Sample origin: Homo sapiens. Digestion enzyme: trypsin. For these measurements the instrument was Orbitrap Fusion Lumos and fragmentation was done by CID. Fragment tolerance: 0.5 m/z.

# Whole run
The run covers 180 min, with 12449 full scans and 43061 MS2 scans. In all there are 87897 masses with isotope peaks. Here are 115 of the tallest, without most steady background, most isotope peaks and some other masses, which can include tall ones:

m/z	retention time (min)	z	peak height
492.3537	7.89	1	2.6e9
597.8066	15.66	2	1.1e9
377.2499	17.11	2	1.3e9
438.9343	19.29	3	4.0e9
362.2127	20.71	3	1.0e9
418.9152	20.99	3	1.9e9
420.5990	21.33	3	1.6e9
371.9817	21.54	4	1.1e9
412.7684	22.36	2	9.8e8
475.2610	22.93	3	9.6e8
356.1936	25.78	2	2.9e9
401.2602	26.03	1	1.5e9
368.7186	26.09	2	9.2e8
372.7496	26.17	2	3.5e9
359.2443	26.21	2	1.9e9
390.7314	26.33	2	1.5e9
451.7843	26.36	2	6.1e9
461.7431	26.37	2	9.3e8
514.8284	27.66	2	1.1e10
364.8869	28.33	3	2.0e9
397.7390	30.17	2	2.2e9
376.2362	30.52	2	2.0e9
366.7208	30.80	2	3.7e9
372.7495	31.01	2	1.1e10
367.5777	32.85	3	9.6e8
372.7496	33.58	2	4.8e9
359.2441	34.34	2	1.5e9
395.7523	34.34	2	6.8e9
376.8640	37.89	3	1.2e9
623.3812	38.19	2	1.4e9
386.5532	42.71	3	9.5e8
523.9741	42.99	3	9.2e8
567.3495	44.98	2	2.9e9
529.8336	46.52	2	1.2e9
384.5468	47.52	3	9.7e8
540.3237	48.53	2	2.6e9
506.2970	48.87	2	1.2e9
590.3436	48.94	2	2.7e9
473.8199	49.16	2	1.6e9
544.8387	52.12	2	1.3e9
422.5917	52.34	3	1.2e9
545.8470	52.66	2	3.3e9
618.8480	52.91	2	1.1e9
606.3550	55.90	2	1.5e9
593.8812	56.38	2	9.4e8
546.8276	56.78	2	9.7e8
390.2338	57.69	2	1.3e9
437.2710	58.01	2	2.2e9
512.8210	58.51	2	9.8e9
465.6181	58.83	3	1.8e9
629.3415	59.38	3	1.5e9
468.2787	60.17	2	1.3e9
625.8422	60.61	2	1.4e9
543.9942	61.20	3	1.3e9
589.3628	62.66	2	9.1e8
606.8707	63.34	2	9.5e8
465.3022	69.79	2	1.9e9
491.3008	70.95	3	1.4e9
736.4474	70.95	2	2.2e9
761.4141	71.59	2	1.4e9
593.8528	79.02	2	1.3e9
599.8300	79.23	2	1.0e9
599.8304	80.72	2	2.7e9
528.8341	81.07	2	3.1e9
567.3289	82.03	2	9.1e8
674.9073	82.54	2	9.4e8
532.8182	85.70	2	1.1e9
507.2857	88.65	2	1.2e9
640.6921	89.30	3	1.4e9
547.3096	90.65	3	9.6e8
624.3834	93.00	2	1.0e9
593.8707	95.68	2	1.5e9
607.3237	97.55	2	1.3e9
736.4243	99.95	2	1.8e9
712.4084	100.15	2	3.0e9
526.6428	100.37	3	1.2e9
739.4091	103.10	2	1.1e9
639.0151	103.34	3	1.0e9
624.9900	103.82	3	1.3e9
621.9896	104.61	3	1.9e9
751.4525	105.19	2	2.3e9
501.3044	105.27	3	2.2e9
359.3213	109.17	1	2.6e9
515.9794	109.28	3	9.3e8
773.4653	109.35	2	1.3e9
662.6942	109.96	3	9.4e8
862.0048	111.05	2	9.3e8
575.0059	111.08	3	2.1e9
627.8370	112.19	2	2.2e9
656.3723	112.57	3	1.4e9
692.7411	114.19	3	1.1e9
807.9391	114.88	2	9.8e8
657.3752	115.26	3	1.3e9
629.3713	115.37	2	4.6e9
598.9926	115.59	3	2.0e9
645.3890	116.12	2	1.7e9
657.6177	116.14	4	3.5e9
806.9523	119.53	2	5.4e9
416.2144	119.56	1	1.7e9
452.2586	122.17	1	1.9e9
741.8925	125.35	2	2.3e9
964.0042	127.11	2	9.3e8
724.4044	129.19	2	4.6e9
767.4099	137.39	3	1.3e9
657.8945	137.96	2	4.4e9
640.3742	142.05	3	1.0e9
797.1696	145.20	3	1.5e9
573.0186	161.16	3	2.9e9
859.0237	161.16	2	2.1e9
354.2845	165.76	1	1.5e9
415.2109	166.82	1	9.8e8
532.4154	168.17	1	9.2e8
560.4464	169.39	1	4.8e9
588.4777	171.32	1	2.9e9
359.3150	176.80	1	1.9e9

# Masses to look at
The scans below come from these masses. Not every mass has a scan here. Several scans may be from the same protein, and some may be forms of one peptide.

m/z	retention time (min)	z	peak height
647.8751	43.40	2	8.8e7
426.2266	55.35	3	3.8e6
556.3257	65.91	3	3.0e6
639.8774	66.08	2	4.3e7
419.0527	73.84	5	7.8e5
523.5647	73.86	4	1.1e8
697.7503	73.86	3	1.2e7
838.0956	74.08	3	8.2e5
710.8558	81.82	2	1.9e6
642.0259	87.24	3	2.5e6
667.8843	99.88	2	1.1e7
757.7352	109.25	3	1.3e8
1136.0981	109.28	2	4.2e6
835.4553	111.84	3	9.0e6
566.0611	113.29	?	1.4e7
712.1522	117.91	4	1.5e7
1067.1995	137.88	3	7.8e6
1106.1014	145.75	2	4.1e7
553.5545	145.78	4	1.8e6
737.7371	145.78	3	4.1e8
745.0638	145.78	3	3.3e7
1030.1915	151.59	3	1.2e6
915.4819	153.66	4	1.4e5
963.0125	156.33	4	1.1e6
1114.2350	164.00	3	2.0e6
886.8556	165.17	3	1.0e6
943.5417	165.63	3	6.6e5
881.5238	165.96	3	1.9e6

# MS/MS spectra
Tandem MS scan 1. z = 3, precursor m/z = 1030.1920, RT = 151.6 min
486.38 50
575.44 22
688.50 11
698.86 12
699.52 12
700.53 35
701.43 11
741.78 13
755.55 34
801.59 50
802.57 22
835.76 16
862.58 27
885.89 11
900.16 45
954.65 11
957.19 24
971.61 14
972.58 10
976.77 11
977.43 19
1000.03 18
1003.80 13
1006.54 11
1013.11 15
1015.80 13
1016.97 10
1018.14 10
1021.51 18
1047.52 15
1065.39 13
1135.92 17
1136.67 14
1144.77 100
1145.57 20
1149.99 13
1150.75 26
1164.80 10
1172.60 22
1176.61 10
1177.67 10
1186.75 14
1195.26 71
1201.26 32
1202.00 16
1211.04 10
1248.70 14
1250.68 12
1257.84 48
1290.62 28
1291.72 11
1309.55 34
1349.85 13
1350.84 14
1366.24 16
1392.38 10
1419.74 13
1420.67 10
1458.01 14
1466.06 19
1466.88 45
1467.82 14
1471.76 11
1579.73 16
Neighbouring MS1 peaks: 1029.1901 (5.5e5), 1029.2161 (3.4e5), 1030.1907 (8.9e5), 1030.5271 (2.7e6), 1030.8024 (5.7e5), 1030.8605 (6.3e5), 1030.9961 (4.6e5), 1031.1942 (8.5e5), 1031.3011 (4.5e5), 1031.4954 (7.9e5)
Peak labels: [(575.44, "y4"), (688.50, "y5 +I"), (801.59, "y6 +L"), (1047.52, "y8 +MD"), (1176.61, "y9 +E"), (1290.62, "y10 +N"), (1419.74, "y11 +E"), (1579.73, "y12 +C[Carbamidomethyl]"), (1195.26, "y19^2"), (1309.55, "y21^2 +LD"), (700.53, "b4"), (971.61, "b6 +RD"), (486.38, "b6^2"), (755.55, "b11^2"), (900.16, "b13^2 +C[Carbamidomethyl]E"), (957.19, "b14^2 +N"), (1021.51, "b15^2 +E"), (1144.77, "b17^2 +MD"), (1201.26, "b18^2 +L"), (1257.84, "b19^2 +I"), (1350.84, "b20^2 +W"), (1458.01, "b22^2 +TL"), (1250.68, "b9-H2O"), (1248.70, "b19-H2O^2"), (1392.38, "b21-H2O^2"), (835.76, "b12^2 or y20^3"), (954.65, "y15^2 or b6-NH3"), (701.43, "b4 iso1"), (802.57, "y6 iso1"), (972.58, "b6 iso1"), (1291.72, "y10 iso1"), (1420.67, "y11 iso1")]
Candidates, best first:
* [TMT6plex]-EILDRDPLSQLC[Carbamidomethyl]ENEMDLIWTLR, very strong
Protein: Phosphatidylinositol 4,5-bisphosphate 3-kinase catalytic subunit beta isoform (PIK3CB, P42338)

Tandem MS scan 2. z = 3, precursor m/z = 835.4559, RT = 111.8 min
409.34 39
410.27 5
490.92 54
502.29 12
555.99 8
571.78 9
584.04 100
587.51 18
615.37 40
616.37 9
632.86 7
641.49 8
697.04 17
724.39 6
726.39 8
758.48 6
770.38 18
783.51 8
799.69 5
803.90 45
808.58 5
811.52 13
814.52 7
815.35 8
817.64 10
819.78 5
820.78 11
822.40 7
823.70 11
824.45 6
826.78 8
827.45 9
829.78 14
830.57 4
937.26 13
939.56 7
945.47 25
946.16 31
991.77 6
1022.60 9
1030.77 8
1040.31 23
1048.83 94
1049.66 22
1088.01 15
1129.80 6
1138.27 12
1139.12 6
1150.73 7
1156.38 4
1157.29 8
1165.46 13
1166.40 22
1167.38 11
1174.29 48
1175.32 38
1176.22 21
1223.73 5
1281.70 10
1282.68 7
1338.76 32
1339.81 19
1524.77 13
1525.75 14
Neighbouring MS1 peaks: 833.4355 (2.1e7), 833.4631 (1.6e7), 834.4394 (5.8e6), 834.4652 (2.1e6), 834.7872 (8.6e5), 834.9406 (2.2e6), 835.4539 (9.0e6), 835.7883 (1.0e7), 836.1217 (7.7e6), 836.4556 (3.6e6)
Peak labels: [(409.34, "y3 +FSR"), (490.92, "y6^2 +VK[TMT6plex]D"), (584.04, "y8^2 +AD"), (1281.70, "y9 +D"), (641.49, "y9^2"), (726.39, "y11^2 +GI"), (945.47, "y15^2"), (1030.77, "y17^2 +GL"), (1088.01, "y18^2 +N"), (502.29, "b3 +[TMT6plex]-TNG"), (615.37, "b4 +L"), (811.52, "b6 +PV"), (939.56, "b7 +Q"), (555.99, "b9^2 +NG"), (1223.73, "b10 +I"), (1338.76, "b11 +D"), (1524.77, "b13 +AD"), (1048.83, "b16^2 +VK[TMT6plex]D"), (1165.46, "b18^2 +FS"), (783.51, "y12^2 or a6"), (829.78, "parent-H2O^3"), (410.27, "y3 iso1"), (616.37, "b4 iso1"), (1282.68, "y9 iso1"), (1339.81, "b11 iso1"), (1525.75, "b13 iso1")]
Candidates, best first:
* [TMT6plex]-TNGLPVQNGIDADVK[TMT6plex]DFSR, very strong
Protein: Isoform 2 of Pumilio homolog 1 (PUM1, Q14671-2) (or a close relative)

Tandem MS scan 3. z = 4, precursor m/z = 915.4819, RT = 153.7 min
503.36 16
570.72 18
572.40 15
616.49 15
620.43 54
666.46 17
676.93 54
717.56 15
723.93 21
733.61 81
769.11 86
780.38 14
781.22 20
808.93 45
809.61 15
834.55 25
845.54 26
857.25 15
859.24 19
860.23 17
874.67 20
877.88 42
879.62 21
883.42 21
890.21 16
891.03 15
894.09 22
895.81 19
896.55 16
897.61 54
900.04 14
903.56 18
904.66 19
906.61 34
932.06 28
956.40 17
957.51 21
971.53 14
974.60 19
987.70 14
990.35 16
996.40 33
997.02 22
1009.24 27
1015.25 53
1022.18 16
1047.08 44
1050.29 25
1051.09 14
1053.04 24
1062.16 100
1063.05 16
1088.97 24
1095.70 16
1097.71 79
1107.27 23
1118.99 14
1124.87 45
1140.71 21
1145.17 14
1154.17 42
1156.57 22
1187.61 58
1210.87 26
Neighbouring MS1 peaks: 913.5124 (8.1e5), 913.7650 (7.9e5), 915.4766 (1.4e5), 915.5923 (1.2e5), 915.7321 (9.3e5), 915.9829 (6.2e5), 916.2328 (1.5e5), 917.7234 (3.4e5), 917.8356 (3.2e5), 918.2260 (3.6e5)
Peak labels: [(503.36, "y4"), (616.49, "y5 +L"), (717.56, "y6 +T"), (845.54, "y7 +Q"), (974.60, "y8 +E"), (808.93, "y12^2"), (874.67, "y13^2 +M"), (932.06, "y14^2 +D"), (996.40, "y15^2 +E"), (1062.16, "y16^2 +M"), (1097.71, "y17^2 +A"), (1154.17, "y18^2 +L"), (1210.87, "y19^2 +L"), (572.40, "b3 +[TMT6plex]-QVD"), (896.55, "b6 +PLN"), (1140.71, "b8 +ED"), (1022.18, "b16^2"), (1107.27, "b18^2 +GL"), (957.51, "y8-NH3"), (956.40, "b15^2 or y8-H2O")]
Candidates, best first:
* [TMT6plex]-QVDPLNEDVLLAMEDMGLDK[TMT6plex]EQTLQSLR, very strong
Protein: Serine/threonine-protein kinase SIK3 (SIK3, Q9Y2K2)

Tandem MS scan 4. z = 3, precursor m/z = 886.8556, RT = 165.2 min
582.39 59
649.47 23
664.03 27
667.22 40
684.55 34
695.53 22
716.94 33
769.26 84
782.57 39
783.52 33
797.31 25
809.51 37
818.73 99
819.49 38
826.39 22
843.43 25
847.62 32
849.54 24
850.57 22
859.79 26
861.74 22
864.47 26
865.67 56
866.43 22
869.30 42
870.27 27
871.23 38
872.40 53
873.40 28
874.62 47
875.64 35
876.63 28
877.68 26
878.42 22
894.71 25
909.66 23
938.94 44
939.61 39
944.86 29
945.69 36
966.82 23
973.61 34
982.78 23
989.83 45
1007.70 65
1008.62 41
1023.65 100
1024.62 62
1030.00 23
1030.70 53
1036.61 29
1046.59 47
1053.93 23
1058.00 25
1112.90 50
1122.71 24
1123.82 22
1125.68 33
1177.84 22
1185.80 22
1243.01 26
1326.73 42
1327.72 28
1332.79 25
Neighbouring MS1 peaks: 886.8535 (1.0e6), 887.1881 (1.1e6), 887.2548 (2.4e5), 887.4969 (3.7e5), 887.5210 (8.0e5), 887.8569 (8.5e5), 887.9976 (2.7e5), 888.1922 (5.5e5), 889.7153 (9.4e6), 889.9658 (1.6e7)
Peak labels: [(582.39, "y4"), (695.53, "y5 +I"), (782.57, "y6 +S"), (1023.65, "y9 +GAL"), (1122.71, "y10 +V"), (1332.79, "y12 +PL"), (667.22, "y12^2"), (826.39, "y15^2 +GDM[Oxidation]"), (684.55, "b4"), (894.71, "b6 +PL"), (1007.70, "b7 +I"), (1326.73, "b10 +GDM[Oxidation]"), (769.26, "b12^2 +PL"), (818.73, "b13^2 +V"), (982.78, "b17^2"), (1112.90, "b19^2 +IF"), (1243.01, "b21^2 +FL"), (809.51, "b13-H2O^2"), (973.61, "b17-H2O^2"), (1008.62, "b7 iso1"), (1024.62, "y9 iso1"), (1123.82, "y10 iso1"), (1327.72, "b10 iso1")]
Candidates, best first:
* [TMT6plex]-VILEPLIGDM[Oxidation]PLVGALSIFFLR, very strong
Protein: Extended synaptotagmin-2 (ESYT2, A0FGR8)

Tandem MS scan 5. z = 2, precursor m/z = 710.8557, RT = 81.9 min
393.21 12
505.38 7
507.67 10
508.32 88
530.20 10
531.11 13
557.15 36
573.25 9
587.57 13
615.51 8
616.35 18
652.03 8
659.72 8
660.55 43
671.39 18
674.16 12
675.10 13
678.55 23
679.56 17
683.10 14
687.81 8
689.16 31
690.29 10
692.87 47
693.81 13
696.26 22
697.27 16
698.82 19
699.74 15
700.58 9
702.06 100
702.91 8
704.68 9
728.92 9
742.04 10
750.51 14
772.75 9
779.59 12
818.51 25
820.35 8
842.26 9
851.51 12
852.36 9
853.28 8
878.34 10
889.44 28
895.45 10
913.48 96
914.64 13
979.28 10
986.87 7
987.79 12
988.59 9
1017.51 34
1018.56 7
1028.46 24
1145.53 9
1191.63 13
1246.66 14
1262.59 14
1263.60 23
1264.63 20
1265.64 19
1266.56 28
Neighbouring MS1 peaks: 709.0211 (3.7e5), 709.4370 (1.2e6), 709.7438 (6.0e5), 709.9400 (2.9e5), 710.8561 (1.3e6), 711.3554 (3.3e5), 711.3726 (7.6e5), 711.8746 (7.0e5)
Peak labels: [(750.51, "y6"), (913.48, "y7 +Y"), (1028.46, "y8 +D"), (393.21, "b1 +[TMT6plex]-Y"), (508.32, "b2 +D"), (671.39, "b3 +Y"), (818.51, "b4 +F"), (889.44, "b5 +A"), (1017.51, "b6 +Q"), (1145.53, "b7 +Q"), (1246.66, "b8 +T"), (895.45, "y7-H2O"), (702.06, "parent-H2O^2"), (914.64, "y7 iso1"), (1018.56, "b6 iso1")]
Candidates, best first:
* [TMT6plex]-YDYFAQQTR, very strong
Protein: Mesoderm induction early response protein 2 (MIER2, Q8N344) (or a close relative)

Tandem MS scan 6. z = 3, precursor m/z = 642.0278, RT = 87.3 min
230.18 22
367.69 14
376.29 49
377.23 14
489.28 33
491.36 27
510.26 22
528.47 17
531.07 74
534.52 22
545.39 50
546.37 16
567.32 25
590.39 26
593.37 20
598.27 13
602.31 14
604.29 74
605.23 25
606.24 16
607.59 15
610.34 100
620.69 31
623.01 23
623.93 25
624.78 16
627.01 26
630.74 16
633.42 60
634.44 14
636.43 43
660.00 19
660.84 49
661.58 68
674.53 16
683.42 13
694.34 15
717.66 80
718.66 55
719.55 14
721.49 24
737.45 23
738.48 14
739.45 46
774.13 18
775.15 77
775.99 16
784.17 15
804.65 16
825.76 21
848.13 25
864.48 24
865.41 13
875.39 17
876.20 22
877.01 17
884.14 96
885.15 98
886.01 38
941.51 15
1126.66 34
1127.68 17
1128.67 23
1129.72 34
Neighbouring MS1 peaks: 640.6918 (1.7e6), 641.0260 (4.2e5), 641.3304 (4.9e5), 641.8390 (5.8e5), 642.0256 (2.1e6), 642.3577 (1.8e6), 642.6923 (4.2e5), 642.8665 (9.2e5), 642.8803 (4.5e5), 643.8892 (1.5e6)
Peak labels: [(376.29, "y1 +K[TMT6plex]"), (491.36, "y2 +D"), (531.07, "y5^2 +PK[TMT6plex]D"), (660.84, "y7^2 +LF"), (804.65, "y10^2 +GDD"), (489.28, "b3 +[TMT6plex]-SGD"), (604.29, "b4 +D"), (864.48, "b6 +LF"), (660.00, "b8^2 +PK[TMT6plex]"), (717.66, "b9^2 +D"), (775.15, "b10^2 +D"), (636.43, "parent-H2O^3"), (377.23, "y1 iso1"), (605.23, "b4 iso1"), (865.41, "b6 iso1")]
Candidates, best first:
* [TMT6plex]-SGDDLFPK[TMT6plex]DDK[TMT6plex], strong
Protein: Aldo-keto reductase family 1 member B10 (AKR1B10, O60218)

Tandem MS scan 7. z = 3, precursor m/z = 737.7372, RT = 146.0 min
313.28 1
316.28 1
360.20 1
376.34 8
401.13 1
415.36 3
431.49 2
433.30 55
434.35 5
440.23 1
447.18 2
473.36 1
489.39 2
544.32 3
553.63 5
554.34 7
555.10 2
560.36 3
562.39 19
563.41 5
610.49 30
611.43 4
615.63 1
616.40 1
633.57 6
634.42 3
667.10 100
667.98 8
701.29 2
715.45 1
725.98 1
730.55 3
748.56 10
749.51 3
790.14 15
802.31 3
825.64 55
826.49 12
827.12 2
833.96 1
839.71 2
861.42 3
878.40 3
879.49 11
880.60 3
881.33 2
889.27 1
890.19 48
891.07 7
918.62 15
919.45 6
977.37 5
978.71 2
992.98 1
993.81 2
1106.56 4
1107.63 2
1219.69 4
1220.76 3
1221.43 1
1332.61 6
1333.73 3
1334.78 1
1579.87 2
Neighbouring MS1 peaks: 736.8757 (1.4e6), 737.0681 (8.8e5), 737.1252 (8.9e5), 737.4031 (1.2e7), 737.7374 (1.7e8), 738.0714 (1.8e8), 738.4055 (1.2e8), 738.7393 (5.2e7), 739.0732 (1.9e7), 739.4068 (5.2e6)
Peak labels: [(376.34, "y1 +K[TMT6plex]"), (433.30, "y2 +G"), (562.39, "y3 +E"), (633.57, "y4 +A"), (748.56, "y5 +D"), (879.49, "y6 +M"), (878.40, "b6"), (1106.56, "b8 +VE"), (1219.69, "b9 +L"), (610.49, "b9^2"), (1332.61, "b10 +L"), (667.10, "b10^2"), (790.14, "b12^2 +MD"), (825.64, "b13^2 +A"), (890.19, "b14^2 +E"), (918.62, "b15^2 +G"), (415.36, "y2-H2O"), (730.55, "y5-H2O"), (861.42, "y6-H2O"), (434.35, "y2 iso1"), (563.41, "y3 iso1"), (634.42, "y4 iso1"), (749.51, "y5 iso1"), (880.60, "y6 iso1"), (1107.63, "b8 iso1"), (1220.76, "b9 iso1")]
Candidates, best first:
* [TMT6plex]-VGEVTYVELLMDAEGK[TMT6plex], very strong
Protein: Heterogeneous nuclear ribonucleoprotein M (HNRNPM, P52272)

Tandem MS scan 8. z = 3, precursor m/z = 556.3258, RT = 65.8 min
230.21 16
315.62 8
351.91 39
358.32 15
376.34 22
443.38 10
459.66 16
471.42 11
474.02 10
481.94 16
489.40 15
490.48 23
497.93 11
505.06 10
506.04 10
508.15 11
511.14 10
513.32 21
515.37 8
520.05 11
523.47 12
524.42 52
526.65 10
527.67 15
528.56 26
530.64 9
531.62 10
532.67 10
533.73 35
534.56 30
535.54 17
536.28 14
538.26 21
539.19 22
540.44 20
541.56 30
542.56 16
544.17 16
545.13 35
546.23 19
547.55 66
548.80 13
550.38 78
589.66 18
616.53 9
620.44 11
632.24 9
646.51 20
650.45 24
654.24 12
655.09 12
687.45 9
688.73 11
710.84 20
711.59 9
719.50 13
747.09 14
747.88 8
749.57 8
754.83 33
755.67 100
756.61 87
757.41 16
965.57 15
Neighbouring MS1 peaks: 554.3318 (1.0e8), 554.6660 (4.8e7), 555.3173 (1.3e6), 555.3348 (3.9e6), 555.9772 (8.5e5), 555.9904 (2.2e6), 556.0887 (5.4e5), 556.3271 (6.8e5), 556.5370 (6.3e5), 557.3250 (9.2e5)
Peak labels: [(376.34, "y1 +K[TMT6plex]"), (489.40, "y2 +L"), (620.44, "y3 +M"), (749.57, "y4 +E"), (965.57, "y6 +SE"), (351.91, "b2^2 +[TMT6plex]-K[TMT6plex]D"), (524.42, "b5^2 +SEE"), (646.51, "b7^2 +ML"), (515.37, "b5-H2O^2"), (550.38, "parent-H2O^3")]
Candidates, best first:
* [TMT6plex]-K[TMT6plex]DSEEMLK[TMT6plex], very strong
Protein: Protein TASOR 2 (TASOR2, Q5VWN6)

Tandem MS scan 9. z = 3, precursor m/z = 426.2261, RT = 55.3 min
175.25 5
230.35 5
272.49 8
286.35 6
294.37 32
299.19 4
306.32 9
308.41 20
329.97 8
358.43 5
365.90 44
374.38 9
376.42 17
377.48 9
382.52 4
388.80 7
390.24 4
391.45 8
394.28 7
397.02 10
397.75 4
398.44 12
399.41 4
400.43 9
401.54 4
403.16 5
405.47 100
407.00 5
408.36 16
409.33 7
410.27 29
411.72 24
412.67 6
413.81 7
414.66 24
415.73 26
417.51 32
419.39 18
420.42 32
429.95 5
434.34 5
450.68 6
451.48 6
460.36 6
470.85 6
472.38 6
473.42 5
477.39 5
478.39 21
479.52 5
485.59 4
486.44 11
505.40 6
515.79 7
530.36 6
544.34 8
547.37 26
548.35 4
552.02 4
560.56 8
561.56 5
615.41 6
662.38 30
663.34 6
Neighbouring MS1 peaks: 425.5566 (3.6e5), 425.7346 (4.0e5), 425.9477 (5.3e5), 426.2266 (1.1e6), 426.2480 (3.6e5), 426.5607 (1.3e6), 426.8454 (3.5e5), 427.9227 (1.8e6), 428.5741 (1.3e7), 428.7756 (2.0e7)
Peak labels: [(175.25, "y1 +R"), (306.32, "y2 +M"), (419.39, "y3 +I"), (547.37, "y4 +Q"), (662.38, "y5 +D"), (400.43, "y6^2 +H"), (478.39, "b2 +[TMT6plex]-FT"), (615.41, "b3 +H"), (308.41, "b3^2"), (365.90, "b4^2 +D"), (486.44, "b6^2 +QI"), (460.36, "b2-H2O"), (420.42, "parent-H2O^3"), (479.52, "b2 iso1"), (548.35, "y4 iso1"), (663.34, "y5 iso1")]
Candidates, best first:
* [TMT6plex]-FTHDQIMR, very strong
Protein: Akirin-1 (AKIRIN1, Q9H9L7) (or a close relative)

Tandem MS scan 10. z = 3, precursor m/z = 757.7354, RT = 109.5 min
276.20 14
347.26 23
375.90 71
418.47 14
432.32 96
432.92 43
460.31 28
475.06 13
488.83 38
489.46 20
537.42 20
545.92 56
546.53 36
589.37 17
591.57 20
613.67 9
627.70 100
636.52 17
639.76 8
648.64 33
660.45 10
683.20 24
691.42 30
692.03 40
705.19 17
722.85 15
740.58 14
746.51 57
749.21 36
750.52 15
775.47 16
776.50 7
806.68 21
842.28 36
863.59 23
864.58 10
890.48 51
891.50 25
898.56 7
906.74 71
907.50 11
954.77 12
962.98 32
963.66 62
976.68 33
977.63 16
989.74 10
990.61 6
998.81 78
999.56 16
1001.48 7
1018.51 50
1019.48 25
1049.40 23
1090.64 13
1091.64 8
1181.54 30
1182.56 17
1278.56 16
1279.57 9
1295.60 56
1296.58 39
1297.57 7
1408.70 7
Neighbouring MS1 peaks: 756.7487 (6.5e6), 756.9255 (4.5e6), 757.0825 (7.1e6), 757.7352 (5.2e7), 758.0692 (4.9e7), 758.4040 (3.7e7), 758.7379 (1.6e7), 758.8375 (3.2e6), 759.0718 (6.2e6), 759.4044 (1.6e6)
Peak labels: [(276.20, "y2 +TR"), (347.26, "y3 +A"), (460.31, "y4 +L"), (589.37, "y5 +E"), (660.45, "y6 +A"), (775.47, "y7 +D"), (890.48, "y8 +D"), (1018.51, "y9 +Q"), (1181.54, "y10 +Y"), (591.57, "y10^2"), (1295.60, "y11 +N"), (648.64, "y11^2"), (1408.70, "y12 +I"), (705.19, "y12^2"), (537.42, "b3 +[TMT6plex]-HAV"), (636.52, "b4 +V"), (750.52, "b5 +N"), (375.90, "b5^2"), (863.59, "b6 +L"), (432.32, "b6^2"), (976.68, "b7 +I"), (488.83, "b7^2"), (1090.64, "b8 +N"), (545.92, "b8^2"), (627.70, "b9^2 +Y"), (691.42, "b10^2 +Q"), (749.21, "b11^2 +D"), (806.68, "b12^2 +D"), (842.28, "b13^2 +A"), (906.74, "b14^2 +E"), (962.98, "b15^2 +L"), (998.81, "b16^2 +A"), (1049.40, "b17^2 +T"), (1001.48, "y9-NH3"), (1278.56, "y11-NH3"), (989.74, "b16-H2O^2"), (776.50, "y7 iso1"), (864.58, "b6 iso1"), (891.50, "y8 iso1"), (977.63, "b7 iso1"), (1019.48, "y9 iso1"), (1091.64, "b8 iso1"), (1182.56, "y10 iso1"), (1279.57, "y11-NH3 iso1"), (1296.58, "y11 iso1")]
Candidates, best first:
* [TMT6plex]-HAVVNLINYQDDAELATR, very strong
Protein: Catenin beta-1 (CTNNB1, P35222)

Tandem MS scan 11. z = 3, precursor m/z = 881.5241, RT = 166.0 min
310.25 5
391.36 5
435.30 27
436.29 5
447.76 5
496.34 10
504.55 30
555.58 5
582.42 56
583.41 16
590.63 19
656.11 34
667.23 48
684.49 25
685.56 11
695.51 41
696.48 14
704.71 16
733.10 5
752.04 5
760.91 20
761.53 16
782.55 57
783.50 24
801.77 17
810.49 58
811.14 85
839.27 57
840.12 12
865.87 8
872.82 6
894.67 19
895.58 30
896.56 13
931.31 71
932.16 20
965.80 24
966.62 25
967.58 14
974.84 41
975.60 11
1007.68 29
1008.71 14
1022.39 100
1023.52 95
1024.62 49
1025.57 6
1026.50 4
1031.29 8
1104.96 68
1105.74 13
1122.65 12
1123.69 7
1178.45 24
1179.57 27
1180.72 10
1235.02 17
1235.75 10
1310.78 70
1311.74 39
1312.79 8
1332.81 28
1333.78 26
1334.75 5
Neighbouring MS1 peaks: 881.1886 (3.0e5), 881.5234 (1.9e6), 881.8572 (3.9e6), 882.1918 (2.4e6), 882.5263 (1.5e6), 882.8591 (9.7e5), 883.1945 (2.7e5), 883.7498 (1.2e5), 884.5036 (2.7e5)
Relative to scan 4, the neutral mass is about 15.99 Da lighter. Shared peaks include that scan's b6, b7, y4, y5, y6, y10, y12 and y12^2. Moved by the same mass, divided by the ion's charge: that scan's b10 to 1310.78, b12^2 to 760.91, b13^2 to 810.49, b17^2 to 974.84, b19^2 to 1104.96.
Peak labels: [(435.30, "y3 +FLR"), (582.42, "y4 +F"), (695.51, "y5 +I"), (782.55, "y6 +S"), (895.58, "y7 +L"), (966.62, "y8 +A"), (1122.65, "y10 +VG"), (1235.75, "y11 +L"), (1332.81, "y12 +P"), (667.23, "y12^2"), (555.58, "b3 +[TMT6plex]-VIL"), (684.49, "b4 +E"), (391.36, "b5^2 +P"), (894.67, "b6 +L"), (1007.68, "b7 +I"), (504.55, "b7^2"), (590.63, "b9^2 +GD"), (1310.78, "b10 +M"), (656.11, "b10^2"), (704.71, "b11^2 +P"), (760.91, "b12^2 +L"), (810.49, "b13^2 +V"), (839.27, "b14^2 +G"), (931.31, "b16^2 +AL"), (974.84, "b17^2 +S"), (1031.29, "b18^2 +I"), (1104.96, "b19^2 +F"), (1178.45, "b20^2 +F"), (1235.02, "b21^2 +L"), (752.04, "b12-H2O^2"), (801.77, "b13-H2O^2"), (965.80, "b17-H2O^2"), (1022.39, "b18-H2O^2"), (436.29, "y3 iso1"), (583.41, "y4 iso1"), (685.56, "b4 iso1"), (696.48, "y5 iso1"), (783.50, "y6 iso1"), (896.56, "y7 iso1"), (967.58, "y8 iso1"), (1008.71, "b7 iso1"), (1123.69, "y10 iso1"), (1311.74, "b10 iso1"), (1333.78, "y12 iso1")]
Candidates, best first:
* [TMT6plex]-VILEPLIGDMPLVGALSIFFLR, very strong
Protein: Extended synaptotagmin-2 (ESYT2, A0FGR8)

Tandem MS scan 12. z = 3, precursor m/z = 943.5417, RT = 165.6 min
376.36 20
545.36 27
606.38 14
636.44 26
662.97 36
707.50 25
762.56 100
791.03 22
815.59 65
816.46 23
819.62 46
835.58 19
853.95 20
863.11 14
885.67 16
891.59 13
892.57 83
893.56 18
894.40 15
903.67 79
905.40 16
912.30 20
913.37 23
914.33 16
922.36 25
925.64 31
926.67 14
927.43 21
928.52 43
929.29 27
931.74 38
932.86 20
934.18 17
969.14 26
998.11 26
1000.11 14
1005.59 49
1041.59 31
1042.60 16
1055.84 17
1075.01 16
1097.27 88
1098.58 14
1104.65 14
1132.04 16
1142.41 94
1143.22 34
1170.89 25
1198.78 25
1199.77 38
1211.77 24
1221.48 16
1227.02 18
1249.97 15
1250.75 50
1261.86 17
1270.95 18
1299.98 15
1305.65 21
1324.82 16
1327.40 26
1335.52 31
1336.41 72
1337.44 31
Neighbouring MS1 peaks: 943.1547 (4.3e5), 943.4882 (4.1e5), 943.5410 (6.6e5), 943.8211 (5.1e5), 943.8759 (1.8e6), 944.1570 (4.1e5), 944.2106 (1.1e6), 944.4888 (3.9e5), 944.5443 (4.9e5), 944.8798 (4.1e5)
Peak labels: [(376.36, "y1 +K[TMT6plex]"), (636.44, "y3 +ME"), (707.50, "y4 +A"), (835.58, "y5 +Q"), (892.57, "y6 +G"), (1005.59, "y7 +L"), (1104.65, "y8 +V"), (1305.65, "y11 +GGS"), (815.59, "b7"), (928.52, "b8 +L"), (1041.59, "b9 +L"), (1098.58, "b10 +G"), (1211.77, "b11 +L"), (1324.82, "b12 +L"), (662.97, "b12^2"), (762.56, "b14^2 +QA"), (791.03, "b15^2 +G"), (819.62, "b16^2 +G"), (863.11, "b17^2 +S"), (969.14, "b19^2 +VL"), (1097.27, "b22^2 +GQA"), (903.67, "b18-H2O^2"), (816.46, "b7 iso1"), (893.56, "y6 iso1"), (1042.60, "b9 iso1")]
Candidates, best first:
* [TMT6plex]-AAAAGMLLLGLLQAGGSVLGQAMEK[TMT6plex], very strong
Protein: Lanosterol 14-alpha demethylase (CYP51A1, Q16850)

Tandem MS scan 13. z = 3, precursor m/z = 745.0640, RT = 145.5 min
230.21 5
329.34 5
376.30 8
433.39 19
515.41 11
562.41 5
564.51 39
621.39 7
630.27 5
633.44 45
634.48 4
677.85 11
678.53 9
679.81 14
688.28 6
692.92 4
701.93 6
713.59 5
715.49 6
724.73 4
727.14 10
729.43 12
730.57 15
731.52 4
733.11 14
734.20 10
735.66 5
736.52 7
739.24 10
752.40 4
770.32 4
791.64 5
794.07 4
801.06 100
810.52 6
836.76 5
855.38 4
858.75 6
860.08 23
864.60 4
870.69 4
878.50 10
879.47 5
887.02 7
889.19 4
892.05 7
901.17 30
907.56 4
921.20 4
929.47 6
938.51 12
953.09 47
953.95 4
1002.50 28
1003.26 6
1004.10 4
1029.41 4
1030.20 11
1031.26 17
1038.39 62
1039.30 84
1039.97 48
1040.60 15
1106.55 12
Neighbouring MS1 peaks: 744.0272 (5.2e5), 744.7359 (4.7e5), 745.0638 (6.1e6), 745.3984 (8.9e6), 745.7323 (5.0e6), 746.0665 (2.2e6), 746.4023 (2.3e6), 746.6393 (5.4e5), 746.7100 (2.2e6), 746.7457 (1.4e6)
Peak labels: nothing assigned
Candidates, best first: no reliable match

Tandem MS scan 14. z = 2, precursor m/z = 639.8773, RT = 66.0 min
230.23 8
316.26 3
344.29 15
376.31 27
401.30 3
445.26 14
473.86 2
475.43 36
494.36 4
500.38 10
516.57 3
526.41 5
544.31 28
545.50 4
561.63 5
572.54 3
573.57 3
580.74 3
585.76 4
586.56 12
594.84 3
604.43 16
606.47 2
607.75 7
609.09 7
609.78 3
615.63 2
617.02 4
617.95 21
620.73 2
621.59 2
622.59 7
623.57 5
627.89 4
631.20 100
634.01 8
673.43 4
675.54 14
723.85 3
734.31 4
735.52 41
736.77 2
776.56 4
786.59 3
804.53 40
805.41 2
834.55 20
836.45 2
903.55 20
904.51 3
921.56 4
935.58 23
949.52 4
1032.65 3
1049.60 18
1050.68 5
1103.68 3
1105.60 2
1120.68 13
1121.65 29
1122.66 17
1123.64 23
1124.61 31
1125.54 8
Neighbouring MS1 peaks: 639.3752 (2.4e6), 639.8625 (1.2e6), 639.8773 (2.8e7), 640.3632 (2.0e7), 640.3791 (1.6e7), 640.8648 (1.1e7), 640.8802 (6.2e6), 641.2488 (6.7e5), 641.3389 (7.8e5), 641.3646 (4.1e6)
Peak labels: [(376.31, "y1 +K[TMT6plex]"), (475.43, "y2 +V"), (604.43, "y3 +E"), (735.52, "y4 +M"), (834.55, "y5 +V"), (935.58, "y6 +T"), (344.29, "b1 +[TMT6plex]-N"), (445.26, "b2 +T"), (544.31, "b3 +V"), (675.54, "b4 +M"), (804.53, "b5 +E"), (903.55, "b6 +V"), (526.41, "b3-H2O"), (316.26, "a1"), (631.20, "parent-H2O^2"), (545.50, "b3 iso1"), (805.41, "b5 iso1"), (904.51, "b6 iso1")]
Candidates, best first:
* [TMT6plex]-NTVMEVK[TMT6plex], very strong
Protein: pre-mRNA 3' end processing protein WDR33 (WDR33, Q9C0J8)

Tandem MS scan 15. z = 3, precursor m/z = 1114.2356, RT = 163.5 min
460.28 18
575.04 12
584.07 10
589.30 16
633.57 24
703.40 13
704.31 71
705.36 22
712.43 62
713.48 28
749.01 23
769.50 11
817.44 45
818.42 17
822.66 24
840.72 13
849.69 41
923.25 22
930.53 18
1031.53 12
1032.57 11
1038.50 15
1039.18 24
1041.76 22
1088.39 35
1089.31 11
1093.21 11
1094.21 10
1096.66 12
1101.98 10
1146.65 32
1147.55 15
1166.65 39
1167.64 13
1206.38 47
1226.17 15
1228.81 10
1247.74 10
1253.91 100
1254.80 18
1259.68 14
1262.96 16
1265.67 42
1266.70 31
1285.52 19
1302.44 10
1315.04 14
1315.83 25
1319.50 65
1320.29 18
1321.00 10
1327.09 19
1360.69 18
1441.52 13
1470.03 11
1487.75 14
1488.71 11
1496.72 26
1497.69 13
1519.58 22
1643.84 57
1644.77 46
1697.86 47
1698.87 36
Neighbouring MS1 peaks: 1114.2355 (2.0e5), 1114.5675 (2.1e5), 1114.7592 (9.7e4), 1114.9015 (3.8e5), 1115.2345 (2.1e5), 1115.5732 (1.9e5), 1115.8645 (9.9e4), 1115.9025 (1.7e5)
Peak labels: [(460.28, "y4"), (589.30, "y5 +E"), (704.31, "y6 +D"), (817.44, "y7 +I"), (930.53, "y8 +L"), (1031.53, "y9 +T"), (1146.65, "y10 +D"), (1259.68, "y11 +L"), (1487.75, "y13 +DL"), (1697.86, "y15 +PI"), (849.69, "y15^2"), (923.25, "y16^2 +F"), (1038.50, "y18^2 +C[Carbamidomethyl]A"), (1088.39, "y19^2 +V"), (1315.04, "y24^2"), (712.43, "b6"), (769.50, "b7 +G"), (1166.65, "b11"), (1265.67, "b12 +V"), (1496.72, "b14 +C[Carbamidomethyl]A"), (749.01, "b14^2"), (1643.84, "b15 +F"), (822.66, "b15^2"), (1041.76, "b19^2"), (1206.38, "b22^2 +LDT"), (1262.96, "b23^2 +L"), (1319.50, "b24^2 +I"), (1519.58, "b28^2"), (1247.74, "b12-H2O"), (1253.91, "b23-H2O^2"), (1441.52, "b26^2 or y27^2"), (1470.03, "b27^2 or y28^2"), (705.36, "y6 iso1"), (713.48, "b6 iso1"), (818.42, "y7 iso1"), (1147.55, "y10 iso1"), (1167.64, "b11 iso1"), (1266.70, "b12 iso1"), (1488.71, "y13 iso1"), (1497.69, "b14 iso1"), (1644.77, "b15 iso1"), (1698.87, "y15 iso1")]
Candidates, best first:
* [TMT6plex]-DGGPGVGPNSVVC[Carbamidomethyl]AFPIDLLDTLIDEGVER, very strong
Protein: Macrophage-stimulating protein receptor (MST1R, Q04912)

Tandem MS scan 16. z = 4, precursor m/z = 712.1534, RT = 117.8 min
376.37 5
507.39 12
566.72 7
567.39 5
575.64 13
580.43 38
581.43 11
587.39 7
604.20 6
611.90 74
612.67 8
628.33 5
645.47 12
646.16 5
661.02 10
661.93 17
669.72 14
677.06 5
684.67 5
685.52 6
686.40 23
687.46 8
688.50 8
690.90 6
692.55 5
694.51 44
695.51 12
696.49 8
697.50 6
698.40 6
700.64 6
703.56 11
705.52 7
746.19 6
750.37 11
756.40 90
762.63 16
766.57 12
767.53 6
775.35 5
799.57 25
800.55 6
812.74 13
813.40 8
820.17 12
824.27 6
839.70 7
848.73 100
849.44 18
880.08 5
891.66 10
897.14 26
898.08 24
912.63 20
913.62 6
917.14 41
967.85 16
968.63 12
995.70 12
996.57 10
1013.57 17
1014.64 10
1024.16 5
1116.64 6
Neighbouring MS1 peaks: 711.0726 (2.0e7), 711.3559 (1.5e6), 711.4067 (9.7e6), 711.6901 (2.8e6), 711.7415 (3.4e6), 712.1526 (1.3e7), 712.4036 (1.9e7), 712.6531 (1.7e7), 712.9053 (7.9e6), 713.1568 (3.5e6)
Peak labels: [(376.37, "y1 +K[TMT6plex]"), (580.43, "y3 +GF"), (766.57, "y5 +AD"), (669.72, "y8^2 +DK[TMT6plex]V"), (762.63, "y10^2 +SV"), (820.17, "y11^2 +D"), (848.73, "y12^2 +G"), (917.14, "y13^2 +H"), (967.85, "y14^2 +T"), (645.47, "y14^3"), (1024.16, "y15^2 +L"), (587.39, "b3 +[TMT6plex]-EEV"), (686.40, "b4 +V"), (799.57, "b5 +L"), (912.63, "b6 +L"), (1013.57, "b7 +T"), (661.93, "b10^2 +HGD"), (705.52, "b11^2 +S"), (812.74, "b13^2 +VD"), (694.51, "b15^3 +K[TMT6plex]V"), (756.40, "b17^3 +AD"), (995.70, "b7-H2O"), (611.90, "y13^3 or y7^2"), (581.43, "y3 iso1"), (687.46, "b4 iso1"), (767.53, "y5 iso1"), (800.55, "b5 iso1"), (913.62, "b6 iso1"), (1014.64, "b7 iso1")]
Candidates, best first:
* [TMT6plex]-EEVVLLTHGDSVDK[TMT6plex]VADGFK[TMT6plex], very strong
Protein: GMP synthase [glutamine-hydrolyzing] (GMPS, P49915)

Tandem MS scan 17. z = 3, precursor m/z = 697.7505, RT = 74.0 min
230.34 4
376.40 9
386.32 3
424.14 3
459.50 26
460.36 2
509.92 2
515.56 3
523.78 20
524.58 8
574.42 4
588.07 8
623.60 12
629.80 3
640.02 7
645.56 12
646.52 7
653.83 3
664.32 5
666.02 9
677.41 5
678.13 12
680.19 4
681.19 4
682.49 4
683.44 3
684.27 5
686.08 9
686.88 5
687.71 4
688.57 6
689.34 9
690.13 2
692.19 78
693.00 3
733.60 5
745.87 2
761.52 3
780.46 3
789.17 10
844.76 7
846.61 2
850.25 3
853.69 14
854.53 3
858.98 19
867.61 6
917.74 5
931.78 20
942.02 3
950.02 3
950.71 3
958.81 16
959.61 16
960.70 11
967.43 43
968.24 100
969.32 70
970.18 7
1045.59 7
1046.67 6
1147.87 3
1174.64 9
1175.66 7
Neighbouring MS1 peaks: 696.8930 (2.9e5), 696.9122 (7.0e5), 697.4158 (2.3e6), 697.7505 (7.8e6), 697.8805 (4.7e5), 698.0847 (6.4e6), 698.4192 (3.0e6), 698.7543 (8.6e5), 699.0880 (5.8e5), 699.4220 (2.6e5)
Peak labels: [(376.40, "y1 +K[TMT6plex]"), (733.60, "y2 +K[TMT6plex]"), (846.61, "y3 +L"), (917.74, "y4 +A"), (789.17, "y10^2"), (853.69, "y11^2 +E"), (386.32, "b1 +[TMT6plex]-R"), (1045.59, "b7"), (1174.64, "b8 +E"), (588.07, "b8^2"), (623.60, "b9^2 +A"), (858.98, "b11^2 +LK[TMT6plex]"), (574.42, "a3"), (523.78, "b7^2 or y5^2"), (692.19, "parent-H2O^3")]
Candidates, best first:
* [TMT6plex]-RESQSVEEALK[TMT6plex]K[TMT6plex], very strong
Protein: GMP synthase [glutamine-hydrolyzing] (GMPS, P49915)

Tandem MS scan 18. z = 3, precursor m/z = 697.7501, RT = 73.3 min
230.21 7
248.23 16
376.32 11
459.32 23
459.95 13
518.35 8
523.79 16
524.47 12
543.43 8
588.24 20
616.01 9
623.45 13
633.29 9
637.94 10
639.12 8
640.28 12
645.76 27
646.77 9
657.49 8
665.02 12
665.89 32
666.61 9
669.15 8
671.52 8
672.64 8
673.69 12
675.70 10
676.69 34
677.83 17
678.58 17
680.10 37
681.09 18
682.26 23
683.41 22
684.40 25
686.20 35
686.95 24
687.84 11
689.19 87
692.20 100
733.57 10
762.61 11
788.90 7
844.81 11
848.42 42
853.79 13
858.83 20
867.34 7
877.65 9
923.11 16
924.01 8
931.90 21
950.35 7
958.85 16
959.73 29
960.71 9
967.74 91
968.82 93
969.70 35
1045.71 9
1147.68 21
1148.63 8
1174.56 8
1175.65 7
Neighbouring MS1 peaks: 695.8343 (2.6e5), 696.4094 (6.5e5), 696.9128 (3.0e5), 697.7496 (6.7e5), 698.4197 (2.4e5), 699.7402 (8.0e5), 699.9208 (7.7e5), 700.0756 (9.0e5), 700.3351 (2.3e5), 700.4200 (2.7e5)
The same precursor as scan 17. Recurring here: that scan's b7, b8, b9^2, b11^2, y1, y2, y10^2 and y11^2.
Peak labels: [(376.32, "y1 +K[TMT6plex]"), (733.57, "y2 +K[TMT6plex]"), (637.94, "y7^2"), (788.90, "y10^2 +SQS"), (853.79, "y11^2 +E"), (1045.71, "b7"), (1174.56, "b8 +E"), (623.45, "b9^2 +A"), (680.10, "b10^2 +L"), (858.83, "b11^2 +K[TMT6plex]"), (588.24, "y6^2 or b8^2")]
Candidates, best first:
* [TMT6plex]-RESQSVEEALK[TMT6plex]K[TMT6plex], very strong
Protein: GMP synthase [glutamine-hydrolyzing] (GMPS, P49915)

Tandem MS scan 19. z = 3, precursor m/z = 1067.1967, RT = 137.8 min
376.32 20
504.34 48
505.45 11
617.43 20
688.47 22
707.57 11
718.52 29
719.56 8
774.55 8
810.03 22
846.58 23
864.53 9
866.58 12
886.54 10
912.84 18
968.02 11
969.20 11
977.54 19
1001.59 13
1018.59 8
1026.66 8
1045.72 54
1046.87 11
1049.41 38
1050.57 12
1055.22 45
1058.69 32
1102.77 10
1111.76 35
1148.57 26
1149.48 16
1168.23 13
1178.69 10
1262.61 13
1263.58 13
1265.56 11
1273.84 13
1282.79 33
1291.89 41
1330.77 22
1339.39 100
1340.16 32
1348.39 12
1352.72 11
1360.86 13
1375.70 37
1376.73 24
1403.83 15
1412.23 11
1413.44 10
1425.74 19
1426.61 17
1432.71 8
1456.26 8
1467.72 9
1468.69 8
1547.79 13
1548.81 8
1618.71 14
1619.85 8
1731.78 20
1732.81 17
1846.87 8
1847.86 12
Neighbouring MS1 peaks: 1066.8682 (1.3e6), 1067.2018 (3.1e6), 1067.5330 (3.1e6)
Peak labels: [(376.32, "y1 +K[TMT6plex]"), (504.34, "y2 +Q"), (617.43, "y3 +I"), (718.52, "y4 +T"), (846.58, "y5 +Q"), (977.54, "y6 +M"), (1178.69, "y8 +NS"), (1265.56, "y9 +S"), (1352.72, "y10 +S"), (1467.72, "y11 +D"), (912.84, "y15^2"), (886.54, "b6"), (1001.59, "b7 +D"), (1148.57, "b8 +F"), (1262.61, "b9 +N"), (1375.70, "b10 +L"), (688.47, "b10^2"), (1432.71, "b11 +G"), (1547.79, "b12 +D"), (774.55, "b12^2"), (1618.71, "b13 +A"), (810.03, "b13^2"), (1731.78, "b14 +L"), (866.58, "b14^2"), (1846.87, "b15 +D"), (1111.76, "b19^2"), (1291.89, "b22^2 +MQT"), (1348.39, "b23^2 +I"), (1412.23, "b24^2 +Q"), (1102.77, "b19-H2O^2"), (1168.23, "b20-H2O^2"), (1282.79, "b22-H2O^2"), (1339.39, "b23-H2O^2"), (505.45, "y2 iso1"), (719.56, "y4 iso1"), (1149.48, "b8 iso1"), (1263.58, "b9 iso1"), (1376.73, "b10 iso1"), (1468.69, "y11 iso1"), (1548.81, "b12 iso1"), (1619.85, "b13 iso1"), (1732.81, "b14 iso1")]
Candidates, best first:
* [TMT6plex]-LLEDGEDFNLGDALDSSNSMQTIQK[TMT6plex] isolated at M+1, weak
* [TMT6plex]-LLEDGEDFN[Deamidated]LGDALDSSNSMQTIQK[TMT6plex], very weak
Either deamidation, or the instrument picked a heavier isotope.
Protein: Keratin, type I cytoskeletal 18 (KRT18, P05783) (or a close relative), if the peptide is right

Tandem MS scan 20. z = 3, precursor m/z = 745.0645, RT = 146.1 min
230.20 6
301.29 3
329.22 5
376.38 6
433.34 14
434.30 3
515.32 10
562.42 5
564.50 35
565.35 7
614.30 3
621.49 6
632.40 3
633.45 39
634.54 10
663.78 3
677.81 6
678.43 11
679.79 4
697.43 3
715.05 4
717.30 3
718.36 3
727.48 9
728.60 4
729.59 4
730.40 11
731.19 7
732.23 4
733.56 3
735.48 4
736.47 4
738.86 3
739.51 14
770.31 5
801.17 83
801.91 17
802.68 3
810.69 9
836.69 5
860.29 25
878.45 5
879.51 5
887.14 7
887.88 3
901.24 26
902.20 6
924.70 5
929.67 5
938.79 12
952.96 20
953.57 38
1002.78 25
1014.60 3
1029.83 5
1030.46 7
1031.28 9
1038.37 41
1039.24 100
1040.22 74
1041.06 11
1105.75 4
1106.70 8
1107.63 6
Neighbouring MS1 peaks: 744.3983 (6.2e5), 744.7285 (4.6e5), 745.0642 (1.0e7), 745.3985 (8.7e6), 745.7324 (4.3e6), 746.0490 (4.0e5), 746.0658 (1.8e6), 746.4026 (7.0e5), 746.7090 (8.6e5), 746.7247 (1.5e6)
Compared with scan 7, this peptide measures about 21.98 Da heavier. Recurring here: scan 7's b6, b8, y1, y2, y3 and y4. Shifted by that mass, divided by the ion's charge: that scan's b12^2 to 801.17, b14^2 to 901.24, b15^2 to 929.67.
Peak labels: [(376.38, "y1 +K[TMT6plex]"), (433.34, "y2 +G"), (562.42, "y3 +E"), (633.45, "y4 +A"), (1014.60, "y7 +LMD[Cation:Na]"), (564.50, "y8^2 +L"), (678.43, "y10^2 +VE"), (810.69, "y12^2 +TY"), (860.29, "y13^2 +V"), (924.70, "y14^2 +E"), (952.96, "y15^2 +G"), (329.22, "b1 +[TMT6plex]-V"), (515.32, "b3 +GE"), (614.30, "b4 +V"), (878.45, "b6 +TY"), (1106.70, "b8 +VE"), (801.17, "b12^2"), (901.24, "b14^2 +AE"), (929.67, "b15^2 +G"), (697.43, "b5-H2O"), (301.29, "a1"), (434.30, "y2 iso1"), (634.54, "y4 iso1"), (1107.63, "b8 iso1")]
Candidates, best first:
* [TMT6plex]-VGEVTYVELLMDAEGK[TMT6plex] plus a sodium ion in place of a proton (+21.982 Da), site not determined, strong
Protein: Heterogeneous nuclear ribonucleoprotein M (HNRNPM, P52272)

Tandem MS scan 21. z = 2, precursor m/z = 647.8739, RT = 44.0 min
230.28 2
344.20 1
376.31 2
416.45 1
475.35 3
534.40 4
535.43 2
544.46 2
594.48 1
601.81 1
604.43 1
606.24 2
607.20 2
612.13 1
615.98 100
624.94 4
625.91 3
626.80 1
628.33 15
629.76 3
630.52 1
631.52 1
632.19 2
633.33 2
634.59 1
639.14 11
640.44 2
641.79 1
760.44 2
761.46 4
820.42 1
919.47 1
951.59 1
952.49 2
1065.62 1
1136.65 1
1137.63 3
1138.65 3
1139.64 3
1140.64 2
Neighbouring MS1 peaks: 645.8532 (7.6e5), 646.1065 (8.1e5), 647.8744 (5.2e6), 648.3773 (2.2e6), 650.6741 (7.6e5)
Peak labels: [(475.35, "y2 +VK[TMT6plex]"), (639.14, "parent-H2O^2")]
Candidates, best first:
* [TMT6plex]-NTVM[Oxidation]EVK[TMT6plex], strong
Protein: pre-mRNA 3' end processing protein WDR33 (WDR33, Q9C0J8)

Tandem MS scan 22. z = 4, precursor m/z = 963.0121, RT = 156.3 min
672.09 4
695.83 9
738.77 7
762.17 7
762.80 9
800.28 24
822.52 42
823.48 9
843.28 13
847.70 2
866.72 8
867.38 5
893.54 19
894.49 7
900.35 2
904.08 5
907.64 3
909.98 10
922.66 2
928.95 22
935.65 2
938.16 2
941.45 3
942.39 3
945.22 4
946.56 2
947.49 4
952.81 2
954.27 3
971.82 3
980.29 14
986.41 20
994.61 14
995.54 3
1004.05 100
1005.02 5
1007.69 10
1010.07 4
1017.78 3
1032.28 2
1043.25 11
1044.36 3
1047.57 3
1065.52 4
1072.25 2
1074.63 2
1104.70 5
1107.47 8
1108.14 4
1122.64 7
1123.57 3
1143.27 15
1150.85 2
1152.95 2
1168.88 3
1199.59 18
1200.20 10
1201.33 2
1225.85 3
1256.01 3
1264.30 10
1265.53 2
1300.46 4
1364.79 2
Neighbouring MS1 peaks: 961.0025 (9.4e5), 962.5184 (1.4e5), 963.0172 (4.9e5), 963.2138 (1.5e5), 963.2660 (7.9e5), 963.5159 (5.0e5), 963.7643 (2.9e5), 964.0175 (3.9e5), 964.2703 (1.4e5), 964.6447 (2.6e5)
Peak labels: [(822.52, "y7"), (893.54, "y8 +A"), (994.61, "y9 +T"), (1065.52, "y10 +A"), (1122.64, "y11 +G"), (954.27, "y19^2"), (1007.69, "b15^2"), (1043.25, "b16^2 +A"), (1143.27, "b18^2 +EA"), (1199.59, "b19^2 +I"), (1264.30, "b20^2 +E"), (1047.57, "y10-H2O"), (1104.70, "y11-H2O"), (823.48, "y7 iso1"), (894.49, "y8 iso1"), (995.54, "y9 iso1"), (1123.57, "y11 iso1")]
Candidates, best first:
* [TMT6plex]-VAAGVLC[Carbamidomethyl]ELAQDK[TMT6plex]EAAEAIEAEGATAPLTELLH, very strong
Protein: Catenin beta-1 (CTNNB1, P35222)

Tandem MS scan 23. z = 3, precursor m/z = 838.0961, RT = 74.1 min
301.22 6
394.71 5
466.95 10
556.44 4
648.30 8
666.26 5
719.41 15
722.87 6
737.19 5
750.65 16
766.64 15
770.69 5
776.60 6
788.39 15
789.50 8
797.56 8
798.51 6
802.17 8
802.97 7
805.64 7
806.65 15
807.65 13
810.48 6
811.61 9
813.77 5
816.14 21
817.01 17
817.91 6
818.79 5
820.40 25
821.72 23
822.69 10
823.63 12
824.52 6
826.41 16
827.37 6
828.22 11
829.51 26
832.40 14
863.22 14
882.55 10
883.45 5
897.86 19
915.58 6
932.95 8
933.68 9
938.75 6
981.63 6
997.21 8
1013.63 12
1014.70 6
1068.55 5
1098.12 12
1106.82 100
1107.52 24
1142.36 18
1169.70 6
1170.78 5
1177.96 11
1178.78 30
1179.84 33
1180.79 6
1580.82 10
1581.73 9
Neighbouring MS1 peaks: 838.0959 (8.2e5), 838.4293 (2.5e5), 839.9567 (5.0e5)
Peak labels: [(719.41, "y9"), (882.55, "y10 +Y"), (981.63, "y11 +V"), (1068.55, "y12 +S"), (1580.82, "y18"), (1106.82, "y24^2"), (776.60, "b6"), (466.95, "b7^2 +R"), (722.87, "b13^2"), (766.64, "b14^2 +S"), (816.14, "b15^2 +V"), (897.86, "b16^2 +Y"), (997.21, "b19^2 +AGA"), (1169.70, "b24^2"), (915.58, "b7-NH3"), (648.30, "y8 or b4"), (832.40, "parent-H2O^3"), (883.45, "y10 iso1"), (1581.73, "y18 iso1")]
Candidates, best first:
* [TMT6plex]-APSYGARPVSSAASVYAGAGGSGSR, strong
Protein: Keratin, type I cytoskeletal 18 (KRT18, P05783) (or a close relative)

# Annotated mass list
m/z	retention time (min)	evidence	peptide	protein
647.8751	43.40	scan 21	[TMT6plex]-NTVM[Oxidation]EVK[TMT6plex]	WDR33
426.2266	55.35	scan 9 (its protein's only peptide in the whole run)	[TMT6plex]-FTHDQIMR	AKIRIN1 (or a close relative) (rests on one peptide)
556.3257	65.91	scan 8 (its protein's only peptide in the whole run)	[TMT6plex]-K[TMT6plex]DSEEMLK[TMT6plex]	TASOR2 (rests on one peptide)
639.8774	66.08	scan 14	[TMT6plex]-NTVMEVK[TMT6plex]	WDR33
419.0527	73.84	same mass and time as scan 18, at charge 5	[TMT6plex]-RESQSVEEALK[TMT6plex]K[TMT6plex]	GMPS
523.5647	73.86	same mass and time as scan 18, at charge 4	[TMT6plex]-RESQSVEEALK[TMT6plex]K[TMT6plex]	GMPS
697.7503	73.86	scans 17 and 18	[TMT6plex]-RESQSVEEALK[TMT6plex]K[TMT6plex]	GMPS
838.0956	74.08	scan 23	[TMT6plex]-APSYGARPVSSAASVYAGAGGSGSR	KRT18 (or a close relative)
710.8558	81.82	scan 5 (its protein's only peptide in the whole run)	[TMT6plex]-YDYFAQQTR	MIER2 (or a close relative) (rests on one peptide)
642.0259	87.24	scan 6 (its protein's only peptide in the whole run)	[TMT6plex]-SGDDLFPK[TMT6plex]DDK[TMT6plex]	AKR1B10 (rests on one peptide)
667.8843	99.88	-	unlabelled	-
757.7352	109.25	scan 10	[TMT6plex]-HAVVNLINYQDDAELATR	CTNNB1
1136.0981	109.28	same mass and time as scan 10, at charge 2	[TMT6plex]-HAVVNLINYQDDAELATR	CTNNB1
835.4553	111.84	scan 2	[TMT6plex]-TNGLPVQNGIDADVK[TMT6plex]DFSR	PUM1 (or a close relative)
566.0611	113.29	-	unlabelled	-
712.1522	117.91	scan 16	[TMT6plex]-EEVVLLTHGDSVDK[TMT6plex]VADGFK[TMT6plex]	GMPS
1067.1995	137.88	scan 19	[TMT6plex]-LLEDGEDFNLGDALDSSNSMQTIQK[TMT6plex] isolated at M+1 (uncertain)	KRT18 (or a close relative), if the peptide is right
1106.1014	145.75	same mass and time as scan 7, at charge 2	[TMT6plex]-VGEVTYVELLMDAEGK[TMT6plex]	HNRNPM
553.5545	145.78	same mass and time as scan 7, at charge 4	[TMT6plex]-VGEVTYVELLMDAEGK[TMT6plex]	HNRNPM
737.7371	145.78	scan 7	[TMT6plex]-VGEVTYVELLMDAEGK[TMT6plex]	HNRNPM
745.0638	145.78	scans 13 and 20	[TMT6plex]-VGEVTYVELLMDAEGK[TMT6plex] plus a sodium ion in place of a proton (+21.982 Da), site not determined	HNRNPM
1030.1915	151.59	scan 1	[TMT6plex]-EILDRDPLSQLC[Carbamidomethyl]ENEMDLIWTLR	PIK3CB
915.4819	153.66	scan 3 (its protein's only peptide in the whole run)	[TMT6plex]-QVDPLNEDVLLAMEDMGLDK[TMT6plex]EQTLQSLR	SIK3 (rests on one peptide)
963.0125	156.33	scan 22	[TMT6plex]-VAAGVLC[Carbamidomethyl]ELAQDK[TMT6plex]EAAEAIEAEGATAPLTELLH	CTNNB1
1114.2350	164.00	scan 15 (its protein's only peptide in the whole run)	[TMT6plex]-DGGPGVGPNSVVC[Carbamidomethyl]AFPIDLLDTLIDEGVER	MST1R (rests on one peptide)
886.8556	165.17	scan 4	[TMT6plex]-VILEPLIGDM[Oxidation]PLVGALSIFFLR	ESYT2
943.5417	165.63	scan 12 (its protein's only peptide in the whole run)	[TMT6plex]-AAAAGMLLLGLLQAGGSVLGQAMEK[TMT6plex]	CYP51A1 (rests on one peptide)
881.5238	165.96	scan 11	[TMT6plex]-VILEPLIGDMPLVGALSIFFLR	ESYT2

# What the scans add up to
- Scans 10 and 22: 2 peptides of Catenin beta-1 (CTNNB1, P35222). These scans cover residues 134-151 and 613-645 of its 781 residues.
- Scans 16, 17 and 18: 2 peptides of GMP synthase [glutamine-hydrolyzing] (GMPS, P49915). These scans cover residues 146-165 and 278-289 of its 693 residues.